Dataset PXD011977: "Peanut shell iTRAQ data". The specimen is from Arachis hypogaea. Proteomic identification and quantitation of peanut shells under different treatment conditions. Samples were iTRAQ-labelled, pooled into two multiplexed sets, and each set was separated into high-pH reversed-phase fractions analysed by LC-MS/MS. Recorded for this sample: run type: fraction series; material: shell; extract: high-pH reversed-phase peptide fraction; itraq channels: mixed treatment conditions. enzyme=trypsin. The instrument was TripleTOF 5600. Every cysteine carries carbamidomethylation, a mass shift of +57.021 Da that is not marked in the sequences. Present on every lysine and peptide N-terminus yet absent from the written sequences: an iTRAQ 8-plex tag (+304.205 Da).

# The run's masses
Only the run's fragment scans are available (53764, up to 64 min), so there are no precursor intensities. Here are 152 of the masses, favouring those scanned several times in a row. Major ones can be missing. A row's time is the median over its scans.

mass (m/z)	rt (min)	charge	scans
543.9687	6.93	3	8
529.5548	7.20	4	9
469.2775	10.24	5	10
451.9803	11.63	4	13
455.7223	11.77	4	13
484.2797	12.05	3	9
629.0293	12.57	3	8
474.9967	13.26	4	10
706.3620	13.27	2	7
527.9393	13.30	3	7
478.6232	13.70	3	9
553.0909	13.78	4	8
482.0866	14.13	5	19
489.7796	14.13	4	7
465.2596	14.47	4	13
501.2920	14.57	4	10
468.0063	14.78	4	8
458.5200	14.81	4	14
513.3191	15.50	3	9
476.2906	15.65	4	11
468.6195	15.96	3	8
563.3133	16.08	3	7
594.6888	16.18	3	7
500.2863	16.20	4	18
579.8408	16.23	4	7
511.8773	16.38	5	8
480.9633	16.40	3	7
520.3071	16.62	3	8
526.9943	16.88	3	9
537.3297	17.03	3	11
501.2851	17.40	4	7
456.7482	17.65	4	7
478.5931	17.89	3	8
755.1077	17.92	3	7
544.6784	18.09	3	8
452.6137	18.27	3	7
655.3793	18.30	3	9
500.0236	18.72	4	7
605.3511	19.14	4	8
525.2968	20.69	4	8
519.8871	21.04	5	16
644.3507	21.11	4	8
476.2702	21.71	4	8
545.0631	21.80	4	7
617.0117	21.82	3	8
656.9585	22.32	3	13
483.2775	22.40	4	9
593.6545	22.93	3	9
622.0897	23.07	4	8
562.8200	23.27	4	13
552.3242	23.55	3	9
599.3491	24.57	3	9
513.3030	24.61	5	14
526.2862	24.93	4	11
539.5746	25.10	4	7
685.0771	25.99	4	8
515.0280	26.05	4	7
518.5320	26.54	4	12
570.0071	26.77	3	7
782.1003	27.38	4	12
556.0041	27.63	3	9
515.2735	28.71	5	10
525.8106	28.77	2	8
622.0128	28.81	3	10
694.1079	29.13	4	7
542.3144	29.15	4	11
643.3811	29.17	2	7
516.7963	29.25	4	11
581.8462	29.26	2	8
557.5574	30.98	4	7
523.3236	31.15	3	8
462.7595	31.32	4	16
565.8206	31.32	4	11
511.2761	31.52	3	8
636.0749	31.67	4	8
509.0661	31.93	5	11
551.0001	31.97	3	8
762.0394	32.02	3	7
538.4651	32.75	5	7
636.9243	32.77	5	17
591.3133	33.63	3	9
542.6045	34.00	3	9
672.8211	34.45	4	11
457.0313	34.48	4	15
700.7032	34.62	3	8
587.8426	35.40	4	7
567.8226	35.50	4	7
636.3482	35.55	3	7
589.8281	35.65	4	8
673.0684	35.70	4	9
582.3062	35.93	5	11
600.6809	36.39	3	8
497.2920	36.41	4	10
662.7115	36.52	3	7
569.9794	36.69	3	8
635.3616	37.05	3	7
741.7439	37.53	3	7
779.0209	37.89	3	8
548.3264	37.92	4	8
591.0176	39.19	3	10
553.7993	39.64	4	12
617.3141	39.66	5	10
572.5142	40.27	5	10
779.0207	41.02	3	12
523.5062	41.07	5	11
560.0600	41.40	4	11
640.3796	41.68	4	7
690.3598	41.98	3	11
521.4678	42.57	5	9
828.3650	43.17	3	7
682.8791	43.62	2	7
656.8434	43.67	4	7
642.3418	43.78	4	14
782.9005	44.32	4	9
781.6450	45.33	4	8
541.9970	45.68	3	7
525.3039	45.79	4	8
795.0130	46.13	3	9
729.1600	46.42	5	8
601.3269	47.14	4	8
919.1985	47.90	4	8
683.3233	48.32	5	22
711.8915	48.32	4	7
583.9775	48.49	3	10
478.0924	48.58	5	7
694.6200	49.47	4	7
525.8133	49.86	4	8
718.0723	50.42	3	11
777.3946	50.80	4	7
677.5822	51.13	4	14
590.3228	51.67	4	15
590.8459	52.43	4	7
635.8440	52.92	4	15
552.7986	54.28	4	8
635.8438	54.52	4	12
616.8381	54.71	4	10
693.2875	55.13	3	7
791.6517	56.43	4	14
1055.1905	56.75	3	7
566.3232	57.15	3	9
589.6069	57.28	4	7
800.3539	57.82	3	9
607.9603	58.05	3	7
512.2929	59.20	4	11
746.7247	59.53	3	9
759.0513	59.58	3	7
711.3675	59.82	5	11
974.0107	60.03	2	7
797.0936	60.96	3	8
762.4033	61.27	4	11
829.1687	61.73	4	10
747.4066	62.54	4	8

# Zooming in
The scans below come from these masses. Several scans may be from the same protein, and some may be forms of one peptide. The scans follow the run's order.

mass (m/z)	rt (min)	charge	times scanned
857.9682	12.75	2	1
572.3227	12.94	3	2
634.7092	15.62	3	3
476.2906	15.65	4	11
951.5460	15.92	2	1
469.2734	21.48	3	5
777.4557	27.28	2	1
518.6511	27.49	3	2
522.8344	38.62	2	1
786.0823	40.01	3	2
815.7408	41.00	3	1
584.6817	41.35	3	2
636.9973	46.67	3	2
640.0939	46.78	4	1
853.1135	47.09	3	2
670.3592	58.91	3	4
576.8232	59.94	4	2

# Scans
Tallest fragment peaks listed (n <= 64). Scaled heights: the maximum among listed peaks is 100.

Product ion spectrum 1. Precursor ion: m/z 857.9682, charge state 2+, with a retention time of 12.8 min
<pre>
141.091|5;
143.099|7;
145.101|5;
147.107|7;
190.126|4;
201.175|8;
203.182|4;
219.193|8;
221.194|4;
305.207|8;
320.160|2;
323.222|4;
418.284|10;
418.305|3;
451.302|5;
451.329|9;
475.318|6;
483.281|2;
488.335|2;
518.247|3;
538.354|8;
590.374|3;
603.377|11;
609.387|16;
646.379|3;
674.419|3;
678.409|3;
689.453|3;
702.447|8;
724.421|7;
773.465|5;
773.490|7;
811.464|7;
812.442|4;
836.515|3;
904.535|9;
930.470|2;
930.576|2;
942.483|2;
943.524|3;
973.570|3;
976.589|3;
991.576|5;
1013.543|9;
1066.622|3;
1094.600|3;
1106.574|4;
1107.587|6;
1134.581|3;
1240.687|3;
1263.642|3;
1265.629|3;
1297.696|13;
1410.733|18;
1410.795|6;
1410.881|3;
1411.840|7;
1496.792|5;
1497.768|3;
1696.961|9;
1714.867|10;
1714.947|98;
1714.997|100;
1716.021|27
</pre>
Ranking:
1. LGQVAMSN[+0.9840]ASK (prob. 99%)
Ions assigned:
418.305,b1
451.329,y1
475.318,b2
538.354,y2
603.377,b3
609.387,y3
702.447,b4
724.421,y4
773.490,b5
811.464,y5
904.535,b6
942.483,y6
973.570,b7-H2O
991.576,b7
1013.543,y7
1094.600,y8-H2O
1106.574,b8
1297.696,y10

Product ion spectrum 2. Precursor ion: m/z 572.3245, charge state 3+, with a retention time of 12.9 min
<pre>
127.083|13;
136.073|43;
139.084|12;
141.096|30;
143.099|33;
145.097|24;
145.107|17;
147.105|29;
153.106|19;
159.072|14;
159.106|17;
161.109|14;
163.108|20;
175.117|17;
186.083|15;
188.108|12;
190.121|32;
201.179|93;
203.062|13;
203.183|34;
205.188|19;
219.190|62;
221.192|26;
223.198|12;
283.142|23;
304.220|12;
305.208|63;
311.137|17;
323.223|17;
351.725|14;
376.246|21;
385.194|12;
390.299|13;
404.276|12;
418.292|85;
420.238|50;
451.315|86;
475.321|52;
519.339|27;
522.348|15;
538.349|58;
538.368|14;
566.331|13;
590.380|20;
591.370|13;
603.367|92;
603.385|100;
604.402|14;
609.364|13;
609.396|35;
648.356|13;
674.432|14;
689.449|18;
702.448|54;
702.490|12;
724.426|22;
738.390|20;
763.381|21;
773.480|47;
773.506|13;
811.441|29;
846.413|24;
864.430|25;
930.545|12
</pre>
The same neutral mass as scan 1, at another charge and at about the same time. The peaks in common include scan 1's b2, b3, b4, b5, y2, y3 and y4.
Ranking:
1. LGQVAMSN[+0.9840]ASK (prob. 95%)
2. LGQVAMSNASK picked at isotope +1 (prob. 5%)
Ions assigned for the leading candidate:
390.299,a1
418.292,b1
451.315,y1
475.321,b2
538.349,y2
566.331,prec-H2O^3+
591.370,y3-H2O
603.385,b3
609.396,y3
702.448,b4
724.426,y4
773.480,b5
811.441,y5

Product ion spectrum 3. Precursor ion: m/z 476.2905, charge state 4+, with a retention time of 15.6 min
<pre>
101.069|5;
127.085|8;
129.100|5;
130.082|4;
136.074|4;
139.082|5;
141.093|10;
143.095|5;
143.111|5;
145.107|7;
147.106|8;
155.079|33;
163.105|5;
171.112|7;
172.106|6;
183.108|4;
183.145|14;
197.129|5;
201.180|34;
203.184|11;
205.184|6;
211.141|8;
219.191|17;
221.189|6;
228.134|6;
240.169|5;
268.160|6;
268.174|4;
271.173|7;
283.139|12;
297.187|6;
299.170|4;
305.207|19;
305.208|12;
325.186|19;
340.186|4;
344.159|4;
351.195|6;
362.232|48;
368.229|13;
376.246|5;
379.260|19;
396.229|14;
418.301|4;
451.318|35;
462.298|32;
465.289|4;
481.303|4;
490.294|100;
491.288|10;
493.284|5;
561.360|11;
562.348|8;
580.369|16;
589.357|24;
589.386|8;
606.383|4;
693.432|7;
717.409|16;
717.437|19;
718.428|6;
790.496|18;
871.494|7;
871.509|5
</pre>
Ranking:
1. GQVQPGLGAPLEK (prob. 99%)
Ions assigned:
127.085,internal-PG-CO
155.079,internal-PG
171.112,internal-GL
228.134,internal-QV
283.139,internal-QPG
299.170,internal-GLGA
325.186,internal-VQP
340.186,internal-PLE
362.232,b1
451.318,y1
462.298,a2
490.294,b2
561.360,a3
562.348,y2-H2O
580.369,y2
589.357,b3
693.432,y3
717.409,b4
790.496,y4
871.494,b6

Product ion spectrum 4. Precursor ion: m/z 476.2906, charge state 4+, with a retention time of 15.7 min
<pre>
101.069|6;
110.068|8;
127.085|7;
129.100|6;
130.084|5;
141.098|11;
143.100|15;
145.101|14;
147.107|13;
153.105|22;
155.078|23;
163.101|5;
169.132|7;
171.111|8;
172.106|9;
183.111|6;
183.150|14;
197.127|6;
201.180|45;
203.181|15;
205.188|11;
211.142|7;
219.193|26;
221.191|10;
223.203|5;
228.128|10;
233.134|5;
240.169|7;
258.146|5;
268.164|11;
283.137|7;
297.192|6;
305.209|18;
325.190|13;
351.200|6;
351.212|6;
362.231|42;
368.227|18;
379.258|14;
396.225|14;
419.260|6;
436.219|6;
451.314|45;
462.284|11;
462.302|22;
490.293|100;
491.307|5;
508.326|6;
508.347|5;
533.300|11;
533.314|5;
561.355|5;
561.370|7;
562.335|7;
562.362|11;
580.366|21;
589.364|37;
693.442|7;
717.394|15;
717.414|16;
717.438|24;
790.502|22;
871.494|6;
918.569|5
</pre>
The same precursor as scan 3 and at about the same time. Shared peaks include scan 3's b2, b3, b4, b6, y1, y2, y3 and y4.
Ranking:
1. GQVQPGLGAPLEK (prob. 99%)
Ions assigned:
268.164,internal-PGL
325.190,internal-VQP
362.231,b1
396.225,internal-QPGL
451.314,y1
462.302,a2
490.293,b2
561.370,a3
580.366,y2
589.364,b3
693.442,y3
717.414,b4
790.502,y4
871.494,b6
918.569,y6

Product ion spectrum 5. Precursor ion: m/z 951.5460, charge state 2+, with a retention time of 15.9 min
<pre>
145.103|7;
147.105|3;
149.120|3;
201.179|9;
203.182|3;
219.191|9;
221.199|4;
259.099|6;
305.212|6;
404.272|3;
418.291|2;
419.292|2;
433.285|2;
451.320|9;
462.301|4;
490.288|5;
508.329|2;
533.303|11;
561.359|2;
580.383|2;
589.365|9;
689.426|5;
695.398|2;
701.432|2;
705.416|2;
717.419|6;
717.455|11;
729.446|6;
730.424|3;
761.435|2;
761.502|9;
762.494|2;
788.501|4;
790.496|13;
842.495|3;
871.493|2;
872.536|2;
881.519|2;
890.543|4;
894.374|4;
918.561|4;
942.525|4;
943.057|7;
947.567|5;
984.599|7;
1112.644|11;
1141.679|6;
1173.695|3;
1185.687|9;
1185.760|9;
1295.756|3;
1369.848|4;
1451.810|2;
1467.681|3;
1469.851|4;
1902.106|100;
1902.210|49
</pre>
The same neutral mass as scan 3, at another charge and at about the same time. Shared peaks include that scan's b2, b3, b4, b6, y1 and y4.
Ranking:
1. GQVQPGLGAPLEK (prob. 99%)
Ions assigned:
305.212,whole tag
451.320,y1
462.301,a2
490.288,b2
561.359,a3
589.365,b3
689.426,a4
717.419,b4
790.496,y4
871.493,b6
918.561,y6
943.057,prec-NH3^2+
1112.644,b9
1295.756,y10-H2O
1451.810,b12

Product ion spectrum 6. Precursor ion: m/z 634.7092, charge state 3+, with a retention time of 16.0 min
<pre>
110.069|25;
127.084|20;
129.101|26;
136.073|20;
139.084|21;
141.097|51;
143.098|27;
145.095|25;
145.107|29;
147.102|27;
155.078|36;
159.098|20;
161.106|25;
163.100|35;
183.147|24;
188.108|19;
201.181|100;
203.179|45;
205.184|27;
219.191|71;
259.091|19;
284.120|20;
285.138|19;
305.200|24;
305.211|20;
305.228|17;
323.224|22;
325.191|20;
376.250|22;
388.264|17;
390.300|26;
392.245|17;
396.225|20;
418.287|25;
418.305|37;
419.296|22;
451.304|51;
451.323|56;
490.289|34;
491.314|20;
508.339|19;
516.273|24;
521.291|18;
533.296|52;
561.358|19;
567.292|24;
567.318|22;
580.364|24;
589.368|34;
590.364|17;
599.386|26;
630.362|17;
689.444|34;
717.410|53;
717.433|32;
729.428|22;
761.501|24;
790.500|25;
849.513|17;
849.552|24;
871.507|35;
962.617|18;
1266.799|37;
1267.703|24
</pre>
Same neutral mass as scan 3, in a different charge state and at about the same time. Shared peaks include that scan's b2, b3, b4, b6, y1, y2 and y4.
Ranking:
1. GQVQPGLGAPLEK (prob. 99%)
Ions assigned:
451.323,y1
490.289,b2
561.358,a3
580.364,y2
589.368,b3
717.410,b4
790.500,y4
871.507,b6

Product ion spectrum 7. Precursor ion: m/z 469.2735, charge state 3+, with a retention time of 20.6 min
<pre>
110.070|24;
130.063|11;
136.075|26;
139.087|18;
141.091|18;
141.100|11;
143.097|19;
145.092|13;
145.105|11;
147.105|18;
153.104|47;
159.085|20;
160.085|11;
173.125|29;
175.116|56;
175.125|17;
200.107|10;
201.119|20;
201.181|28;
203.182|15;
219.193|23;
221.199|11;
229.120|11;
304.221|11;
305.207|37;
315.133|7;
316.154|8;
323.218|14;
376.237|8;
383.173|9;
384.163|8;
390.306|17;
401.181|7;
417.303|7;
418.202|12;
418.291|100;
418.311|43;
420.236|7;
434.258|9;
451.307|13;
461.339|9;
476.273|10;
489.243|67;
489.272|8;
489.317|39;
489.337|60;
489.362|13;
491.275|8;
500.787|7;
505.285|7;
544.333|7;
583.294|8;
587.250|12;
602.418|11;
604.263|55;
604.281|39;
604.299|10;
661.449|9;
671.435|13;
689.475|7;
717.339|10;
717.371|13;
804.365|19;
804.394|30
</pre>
Ranking:
1. IALSIDAQDR (prob. 99%)
Ions assigned:
175.116,y1
390.306,a1
401.181,y3-NH3
418.202,y3
418.291,b1
461.339,a2
489.243,y4
489.337,b2
587.250,y5-NH3
602.418,b3
604.263,y5
671.435,b4-H2O
717.339,y6
804.394,y7

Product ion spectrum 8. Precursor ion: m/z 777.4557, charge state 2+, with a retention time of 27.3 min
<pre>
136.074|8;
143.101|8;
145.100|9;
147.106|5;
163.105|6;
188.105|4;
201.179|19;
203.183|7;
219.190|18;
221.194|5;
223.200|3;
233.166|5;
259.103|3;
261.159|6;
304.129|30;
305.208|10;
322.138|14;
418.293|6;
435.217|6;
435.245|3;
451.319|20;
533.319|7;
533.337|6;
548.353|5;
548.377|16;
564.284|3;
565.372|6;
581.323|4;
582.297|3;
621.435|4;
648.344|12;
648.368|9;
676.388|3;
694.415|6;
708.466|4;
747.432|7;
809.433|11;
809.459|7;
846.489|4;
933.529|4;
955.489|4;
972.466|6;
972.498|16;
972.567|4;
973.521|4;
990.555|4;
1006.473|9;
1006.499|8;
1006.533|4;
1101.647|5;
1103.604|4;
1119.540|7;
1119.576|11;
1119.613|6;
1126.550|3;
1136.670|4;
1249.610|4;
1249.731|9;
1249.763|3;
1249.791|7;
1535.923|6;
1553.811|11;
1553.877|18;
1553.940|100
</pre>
Ranking:
1. IDDVVSGIK (prob. 90%)
Ions assigned:
418.293,b1
451.319,y1
533.319,b2
621.435,y3
648.344,b3
708.466,y4
747.432,b4
846.489,b5
933.529,b6
990.555,b7
1103.604,b8
1119.613,y8-NH3
1553.940,prec

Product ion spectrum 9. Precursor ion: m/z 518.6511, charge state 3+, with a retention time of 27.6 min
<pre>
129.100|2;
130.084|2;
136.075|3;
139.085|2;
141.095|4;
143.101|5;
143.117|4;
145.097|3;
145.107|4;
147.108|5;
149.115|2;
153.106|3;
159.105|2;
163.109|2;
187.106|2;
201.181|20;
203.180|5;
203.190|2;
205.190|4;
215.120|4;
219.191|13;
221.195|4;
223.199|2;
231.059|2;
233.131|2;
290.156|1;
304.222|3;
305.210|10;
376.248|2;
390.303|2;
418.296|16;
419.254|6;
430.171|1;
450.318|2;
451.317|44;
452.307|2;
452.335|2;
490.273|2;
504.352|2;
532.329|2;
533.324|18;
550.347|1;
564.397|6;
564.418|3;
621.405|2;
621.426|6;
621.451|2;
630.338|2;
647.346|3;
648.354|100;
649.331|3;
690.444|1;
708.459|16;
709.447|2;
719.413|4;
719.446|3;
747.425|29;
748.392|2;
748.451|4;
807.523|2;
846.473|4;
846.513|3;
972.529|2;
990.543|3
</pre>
The same neutral mass as scan 8, in a different charge state and at about the same time. The peaks in common include scan 8's b2, b3, b4, b5, b7, y1, y3 and y4.
Ranking:
1. IDDVVSGIK (prob. 99%)
Ions assigned:
187.106,internal-VS
231.059,internal-DD
305.210,whole tag
390.303,a1
418.296,b1
451.317,y1
533.324,b2
564.397,y2
621.426,y3
630.338,b3-H2O
648.354,b3
690.444,y4-H2O
708.459,y4
747.425,b4
807.523,y5
846.473,b5
972.529,b7-H2O
990.543,b7

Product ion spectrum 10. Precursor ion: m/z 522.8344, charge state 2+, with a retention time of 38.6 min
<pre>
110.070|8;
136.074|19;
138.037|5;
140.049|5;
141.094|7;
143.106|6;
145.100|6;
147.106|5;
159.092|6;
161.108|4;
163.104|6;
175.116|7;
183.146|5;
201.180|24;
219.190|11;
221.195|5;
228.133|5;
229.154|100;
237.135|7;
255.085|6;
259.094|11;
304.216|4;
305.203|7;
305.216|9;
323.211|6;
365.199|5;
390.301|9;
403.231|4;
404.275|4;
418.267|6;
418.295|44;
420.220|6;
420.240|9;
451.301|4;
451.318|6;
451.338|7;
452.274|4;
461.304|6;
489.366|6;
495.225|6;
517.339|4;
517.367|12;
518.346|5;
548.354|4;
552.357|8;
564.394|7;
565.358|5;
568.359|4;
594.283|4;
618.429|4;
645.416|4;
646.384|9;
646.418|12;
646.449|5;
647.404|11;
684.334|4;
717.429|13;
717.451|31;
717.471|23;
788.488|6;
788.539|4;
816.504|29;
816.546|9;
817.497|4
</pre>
Ranking:
1. LVEAVPI (prob. 90%)
Ions assigned:
229.154,y2
390.301,a1
418.295,b1
489.366,a2
517.367,b2
646.418,b3
717.451,b4
816.504,b5

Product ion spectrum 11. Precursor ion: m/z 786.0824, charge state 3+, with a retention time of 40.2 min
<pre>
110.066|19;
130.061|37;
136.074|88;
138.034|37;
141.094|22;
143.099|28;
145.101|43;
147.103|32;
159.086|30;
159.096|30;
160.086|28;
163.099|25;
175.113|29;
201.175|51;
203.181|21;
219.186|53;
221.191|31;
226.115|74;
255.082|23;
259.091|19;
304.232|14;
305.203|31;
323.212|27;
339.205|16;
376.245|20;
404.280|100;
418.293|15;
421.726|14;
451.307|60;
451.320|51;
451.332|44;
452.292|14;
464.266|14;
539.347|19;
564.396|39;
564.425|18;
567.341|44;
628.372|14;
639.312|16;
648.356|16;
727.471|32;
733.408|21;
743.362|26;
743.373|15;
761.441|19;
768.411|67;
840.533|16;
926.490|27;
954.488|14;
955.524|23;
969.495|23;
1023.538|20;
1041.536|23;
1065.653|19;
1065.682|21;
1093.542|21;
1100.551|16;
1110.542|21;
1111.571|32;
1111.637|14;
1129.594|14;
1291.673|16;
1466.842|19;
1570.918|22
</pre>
Ranking:
1. VYSNWSSYPQLYIK (prob. 99%)
Ions assigned:
136.074,immonium Y
404.280,b1
451.320,y1
539.347,a2
564.396,y2
567.341,b2
727.471,y3
768.411,b4
840.533,y4
954.488,b5
1023.538,b6-H2O
1041.536,b6
1065.653,y6
1110.542,b7-H2O

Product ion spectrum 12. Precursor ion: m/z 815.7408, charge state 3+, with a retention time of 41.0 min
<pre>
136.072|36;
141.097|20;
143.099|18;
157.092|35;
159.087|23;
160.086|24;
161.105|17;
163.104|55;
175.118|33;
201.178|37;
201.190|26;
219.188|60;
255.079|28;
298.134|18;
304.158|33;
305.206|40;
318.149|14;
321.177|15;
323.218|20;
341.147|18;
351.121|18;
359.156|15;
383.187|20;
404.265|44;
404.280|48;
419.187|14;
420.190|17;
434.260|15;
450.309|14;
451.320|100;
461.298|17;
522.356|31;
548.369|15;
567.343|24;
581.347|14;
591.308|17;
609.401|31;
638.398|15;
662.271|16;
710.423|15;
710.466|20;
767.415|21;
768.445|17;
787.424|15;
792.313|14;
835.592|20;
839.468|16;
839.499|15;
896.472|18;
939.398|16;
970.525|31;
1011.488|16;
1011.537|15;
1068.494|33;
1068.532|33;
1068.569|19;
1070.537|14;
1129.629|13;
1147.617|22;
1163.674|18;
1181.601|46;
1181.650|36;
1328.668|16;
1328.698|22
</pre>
Ranking:
1. VYAEEN[+0.9840]GLFFMETSAK (prob. 99%)
Ions assigned:
404.280,b1
451.320,y1
522.356,y2
567.343,b2
710.423,y4
767.415,b4
839.468,y5
896.472,b5
970.525,y6
1011.488,b6
1068.532,b7
1181.601,b8
1328.668,b9

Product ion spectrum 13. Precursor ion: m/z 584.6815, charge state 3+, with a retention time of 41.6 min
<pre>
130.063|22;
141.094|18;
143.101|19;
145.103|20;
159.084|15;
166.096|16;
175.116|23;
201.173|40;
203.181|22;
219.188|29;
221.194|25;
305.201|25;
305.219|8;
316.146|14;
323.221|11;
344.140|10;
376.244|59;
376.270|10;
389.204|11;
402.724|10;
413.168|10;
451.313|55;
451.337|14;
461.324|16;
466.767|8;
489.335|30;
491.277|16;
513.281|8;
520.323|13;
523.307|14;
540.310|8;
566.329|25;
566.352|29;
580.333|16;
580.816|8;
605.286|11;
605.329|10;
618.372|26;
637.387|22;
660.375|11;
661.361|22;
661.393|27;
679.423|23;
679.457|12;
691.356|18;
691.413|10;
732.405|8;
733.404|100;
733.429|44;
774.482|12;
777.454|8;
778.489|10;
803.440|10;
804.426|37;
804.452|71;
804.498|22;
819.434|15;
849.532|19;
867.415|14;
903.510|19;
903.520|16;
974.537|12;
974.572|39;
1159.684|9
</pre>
Ranking:
1. ALEDAVAVLDK (prob. 99%)
Ions assigned:
376.244,b1
451.313,y1
489.335,b2
566.352,y2
618.372,b3
679.423,y3
733.404,b4
778.489,y4
804.452,b5
849.532,y5
903.510,b6
974.537,b7

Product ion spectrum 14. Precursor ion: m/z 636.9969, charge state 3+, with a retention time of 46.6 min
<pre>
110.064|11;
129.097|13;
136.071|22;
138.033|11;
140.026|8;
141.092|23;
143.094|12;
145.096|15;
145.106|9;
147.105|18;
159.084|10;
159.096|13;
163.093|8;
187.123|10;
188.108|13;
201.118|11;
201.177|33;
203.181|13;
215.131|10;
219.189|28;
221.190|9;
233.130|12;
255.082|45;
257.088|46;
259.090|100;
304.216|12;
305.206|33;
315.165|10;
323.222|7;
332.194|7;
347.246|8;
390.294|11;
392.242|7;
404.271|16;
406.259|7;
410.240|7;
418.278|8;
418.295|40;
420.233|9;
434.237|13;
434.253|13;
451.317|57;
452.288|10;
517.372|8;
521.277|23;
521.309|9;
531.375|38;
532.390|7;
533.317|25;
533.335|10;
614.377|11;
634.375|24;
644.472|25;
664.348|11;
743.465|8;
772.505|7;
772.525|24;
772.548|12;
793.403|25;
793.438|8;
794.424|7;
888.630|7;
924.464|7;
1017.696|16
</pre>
Ranking:
1. EVMEMLEEYK (prob. 90%)
Ions assigned:
406.259,a1
434.253,b1
451.317,y1
533.317,b2
614.377,y2
793.403,b4

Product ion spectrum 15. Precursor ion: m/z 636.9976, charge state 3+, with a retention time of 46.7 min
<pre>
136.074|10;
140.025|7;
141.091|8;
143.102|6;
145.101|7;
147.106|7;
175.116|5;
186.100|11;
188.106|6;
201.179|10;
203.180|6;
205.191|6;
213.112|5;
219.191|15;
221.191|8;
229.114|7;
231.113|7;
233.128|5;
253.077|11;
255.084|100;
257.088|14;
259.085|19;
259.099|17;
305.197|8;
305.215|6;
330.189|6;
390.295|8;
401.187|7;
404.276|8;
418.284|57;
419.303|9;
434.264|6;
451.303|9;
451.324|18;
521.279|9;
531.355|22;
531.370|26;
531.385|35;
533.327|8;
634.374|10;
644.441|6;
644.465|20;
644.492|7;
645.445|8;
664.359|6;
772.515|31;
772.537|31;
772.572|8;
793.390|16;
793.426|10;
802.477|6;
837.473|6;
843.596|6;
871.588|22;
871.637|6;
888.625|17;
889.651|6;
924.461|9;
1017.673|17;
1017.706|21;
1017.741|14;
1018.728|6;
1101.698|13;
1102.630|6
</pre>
Same precursor as scan 14 and at about the same time. The peaks in common include scan 14's b1, b2 and y1.
Ranking:
1. EVMEMLEEYK (prob. 90%)
Ions assigned:
136.074,immonium Y
305.215,whole tag
434.264,b1
451.324,y1
533.327,b2
664.359,b3
793.426,b4
924.461,b5

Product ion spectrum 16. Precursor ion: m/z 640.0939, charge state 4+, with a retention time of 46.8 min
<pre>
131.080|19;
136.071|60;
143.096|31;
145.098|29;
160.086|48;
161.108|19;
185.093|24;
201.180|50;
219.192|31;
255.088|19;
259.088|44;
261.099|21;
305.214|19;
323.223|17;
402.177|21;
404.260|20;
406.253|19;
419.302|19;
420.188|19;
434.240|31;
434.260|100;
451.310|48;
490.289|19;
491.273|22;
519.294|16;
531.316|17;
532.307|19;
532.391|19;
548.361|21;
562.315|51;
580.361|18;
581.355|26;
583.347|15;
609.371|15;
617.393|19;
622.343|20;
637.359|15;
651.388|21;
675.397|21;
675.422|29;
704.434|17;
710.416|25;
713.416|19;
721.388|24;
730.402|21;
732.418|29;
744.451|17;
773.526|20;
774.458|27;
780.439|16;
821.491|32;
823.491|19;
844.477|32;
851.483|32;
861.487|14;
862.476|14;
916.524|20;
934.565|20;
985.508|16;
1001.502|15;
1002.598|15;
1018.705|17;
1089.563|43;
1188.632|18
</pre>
Ranking:
1. EGAIVSASDISAAMVAEAEK (prob. 99%)
Ions assigned:
305.214,whole tag
406.253,a1
434.260,b1
451.310,y1
491.273,b2
562.315,b3
580.361,y2
651.388,y3
675.397,b4
774.458,b5
780.439,y4
851.483,y5
861.487,b6

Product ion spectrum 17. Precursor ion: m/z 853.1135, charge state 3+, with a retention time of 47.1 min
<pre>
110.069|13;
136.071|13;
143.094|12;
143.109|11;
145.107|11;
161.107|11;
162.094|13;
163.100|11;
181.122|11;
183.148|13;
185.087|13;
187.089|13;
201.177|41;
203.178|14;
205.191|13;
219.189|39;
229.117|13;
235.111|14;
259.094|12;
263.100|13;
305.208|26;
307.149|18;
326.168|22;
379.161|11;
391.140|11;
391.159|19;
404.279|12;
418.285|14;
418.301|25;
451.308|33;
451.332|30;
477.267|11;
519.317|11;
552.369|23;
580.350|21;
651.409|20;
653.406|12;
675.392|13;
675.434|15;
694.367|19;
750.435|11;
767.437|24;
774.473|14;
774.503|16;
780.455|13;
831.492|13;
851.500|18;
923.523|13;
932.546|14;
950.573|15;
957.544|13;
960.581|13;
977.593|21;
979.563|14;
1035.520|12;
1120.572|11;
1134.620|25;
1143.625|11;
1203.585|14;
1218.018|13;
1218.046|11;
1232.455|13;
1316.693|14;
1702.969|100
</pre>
The same neutral mass as scan 16, in a different charge state and at about the same time. Recurring here: that scan's b4, b5, y2, y4 and y5.
Ranking:
1. EGAIVSASDISAAMVAEAEK (prob. 90%)
Ions assigned:
451.332,y1
580.350,y2
651.409,y3
675.392,b4
774.473,b5
780.455,y4
851.500,y5
932.546,b7
950.573,y6
1134.620,y8-H2O
1316.693,b11-H2O

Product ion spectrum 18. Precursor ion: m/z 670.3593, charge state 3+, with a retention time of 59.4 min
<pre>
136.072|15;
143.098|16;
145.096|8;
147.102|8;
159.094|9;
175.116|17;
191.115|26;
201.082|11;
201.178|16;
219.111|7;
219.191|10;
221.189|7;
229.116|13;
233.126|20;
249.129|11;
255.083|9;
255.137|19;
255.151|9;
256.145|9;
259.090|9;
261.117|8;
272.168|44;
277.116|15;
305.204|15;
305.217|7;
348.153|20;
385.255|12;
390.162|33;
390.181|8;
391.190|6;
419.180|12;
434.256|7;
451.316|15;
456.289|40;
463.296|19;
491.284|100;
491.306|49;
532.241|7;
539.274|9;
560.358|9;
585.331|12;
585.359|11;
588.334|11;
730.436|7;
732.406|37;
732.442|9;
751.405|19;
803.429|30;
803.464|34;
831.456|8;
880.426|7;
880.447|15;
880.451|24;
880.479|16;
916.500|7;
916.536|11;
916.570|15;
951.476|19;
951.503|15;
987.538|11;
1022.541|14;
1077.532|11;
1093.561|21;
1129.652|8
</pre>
Ranking:
1. WPYEAAAIAFEAIPR (prob. 99%)
Ions assigned:
136.072,immonium Y
159.094,immonium W
175.116,y1
191.115,internal-AF-CO
219.111,internal-AF
272.168,y2
277.116,internal-FE
348.153,internal-AFE
385.255,y3
390.162,internal-PYE
456.289,y4
463.296,a1
491.284,b1
532.241,internal-PYEAA
560.358,a2
585.331,y5
588.334,b2
732.406,y6
751.405,b3
803.429,y7
880.451,b4
916.536,y8
951.476,b5
987.538,y9
1022.541,b6
1093.561,b7
1129.652,y11

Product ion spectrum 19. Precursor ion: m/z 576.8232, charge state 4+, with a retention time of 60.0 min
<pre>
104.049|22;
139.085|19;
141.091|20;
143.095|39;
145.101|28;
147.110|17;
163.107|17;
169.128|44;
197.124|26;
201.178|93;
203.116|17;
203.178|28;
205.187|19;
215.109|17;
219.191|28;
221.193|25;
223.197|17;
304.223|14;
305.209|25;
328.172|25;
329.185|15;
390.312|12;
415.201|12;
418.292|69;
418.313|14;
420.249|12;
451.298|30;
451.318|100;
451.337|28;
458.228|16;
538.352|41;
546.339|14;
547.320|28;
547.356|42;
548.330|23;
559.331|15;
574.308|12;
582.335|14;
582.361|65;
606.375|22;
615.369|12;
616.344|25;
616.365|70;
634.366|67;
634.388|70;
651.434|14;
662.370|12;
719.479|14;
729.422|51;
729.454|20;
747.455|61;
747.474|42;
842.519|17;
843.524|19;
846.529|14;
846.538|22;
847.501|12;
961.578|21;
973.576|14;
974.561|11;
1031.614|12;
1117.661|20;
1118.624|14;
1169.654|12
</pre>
Ranking:
1. LESLVNSSPVMLFMK picked at isotope +1 (prob. 90%)
2. LESLVN[+0.9840]SSPVMLFMK (prob. 5%)
Ions assigned for the leading candidate:
415.201,internal-SPVM
418.292,b1
451.318,y1
582.361,y2
606.375,a3
616.365,b3-H2O
634.366,b3
729.422,y3
729.454,b4-H2O
747.455,b4
842.519,y4
843.524,y4 13C
846.529,b5
1169.654,y7

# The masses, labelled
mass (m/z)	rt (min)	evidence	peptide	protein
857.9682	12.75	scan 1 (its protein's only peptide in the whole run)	LGQVAMSN[+0.9840]ASK	Citrate synthase (A0A445C3L9) (rests on one peptide)
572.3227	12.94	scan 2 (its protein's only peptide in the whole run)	LGQVAMSN[+0.9840]ASK	Citrate synthase (A0A445C3L9) (rests on one peptide)
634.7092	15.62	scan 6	GQVQPGLGAPLEK	Thioredoxin domain-containing protein (A0A444ZWJ4)
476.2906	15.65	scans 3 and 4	GQVQPGLGAPLEK	Thioredoxin domain-containing protein (A0A444ZWJ4)
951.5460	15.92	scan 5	GQVQPGLGAPLEK	Thioredoxin domain-containing protein (A0A444ZWJ4)
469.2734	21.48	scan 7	IALSIDAQDR	a variant or close relative of T-complex protein 1 subunit gamma (A0A444XPS3)
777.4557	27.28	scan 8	IDDVVSGIK	T-complex protein 1 subunit gamma (A0A444XPS3)
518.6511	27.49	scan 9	IDDVVSGIK	T-complex protein 1 subunit gamma (A0A444XPS3)
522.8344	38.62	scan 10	LVEAVPI	Magnesium-protoporphyrin IX methyltransferase C-terminal domain-containing protein (A0A445DTE2)
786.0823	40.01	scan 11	VYSNWSSYPQLYIK	Thioredoxin domain-containing protein (A0A444ZWJ4)
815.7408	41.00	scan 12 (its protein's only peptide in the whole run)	VYAEEN[+0.9840]GLFFMETSAK	Ras-related protein RHN1 (A0A445DQ87) (rests on one peptide)
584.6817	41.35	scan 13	ALEDAVAVLDK	a variant or close relative of T-complex protein 1 subunit gamma (A0A444XPS3)
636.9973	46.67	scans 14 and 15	EVMEMLEEYK	Signal recognition particle 54 kDa protein (A0A444YZJ2)
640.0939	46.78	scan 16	EGAIVSASDISAAMVAEAEK	Magnesium-protoporphyrin IX methyltransferase C-terminal domain-containing protein (A0A445DTE2)
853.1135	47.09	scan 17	EGAIVSASDISAAMVAEAEK	Magnesium-protoporphyrin IX methyltransferase C-terminal domain-containing protein (A0A445DTE2)
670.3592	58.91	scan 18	WPYEAAAIAFEAIPR	T-complex protein 1 subunit gamma (A0A444XPS3)
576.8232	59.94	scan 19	LESLVNSSPVMLFMK picked at isotope +1	Thioredoxin domain-containing protein (A0A444ZWJ4)

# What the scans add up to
- Scans 3, 4, 5, 6, 11 and 19: 3 peptides of Thioredoxin domain-containing protein (Ahy_B03g063225, A0A444ZWJ4). These scans cover residues 147-159, 290-304 and 346-359 of its 491 residues.
- Scans 7, 8, 9, 13 and 18: 4 peptides of T-complex protein 1 subunit gamma (Ahy_B09g097473, A0A444XPS3) or of its close relatives.
- Scans 10, 16 and 17: 2 peptides of Magnesium-protoporphyrin IX methyltransferase C-terminal domain-containing protein (Ahy_A03g012370, A0A445DTE2). These scans cover residues 174-193 and 323-329 of its 329 residues.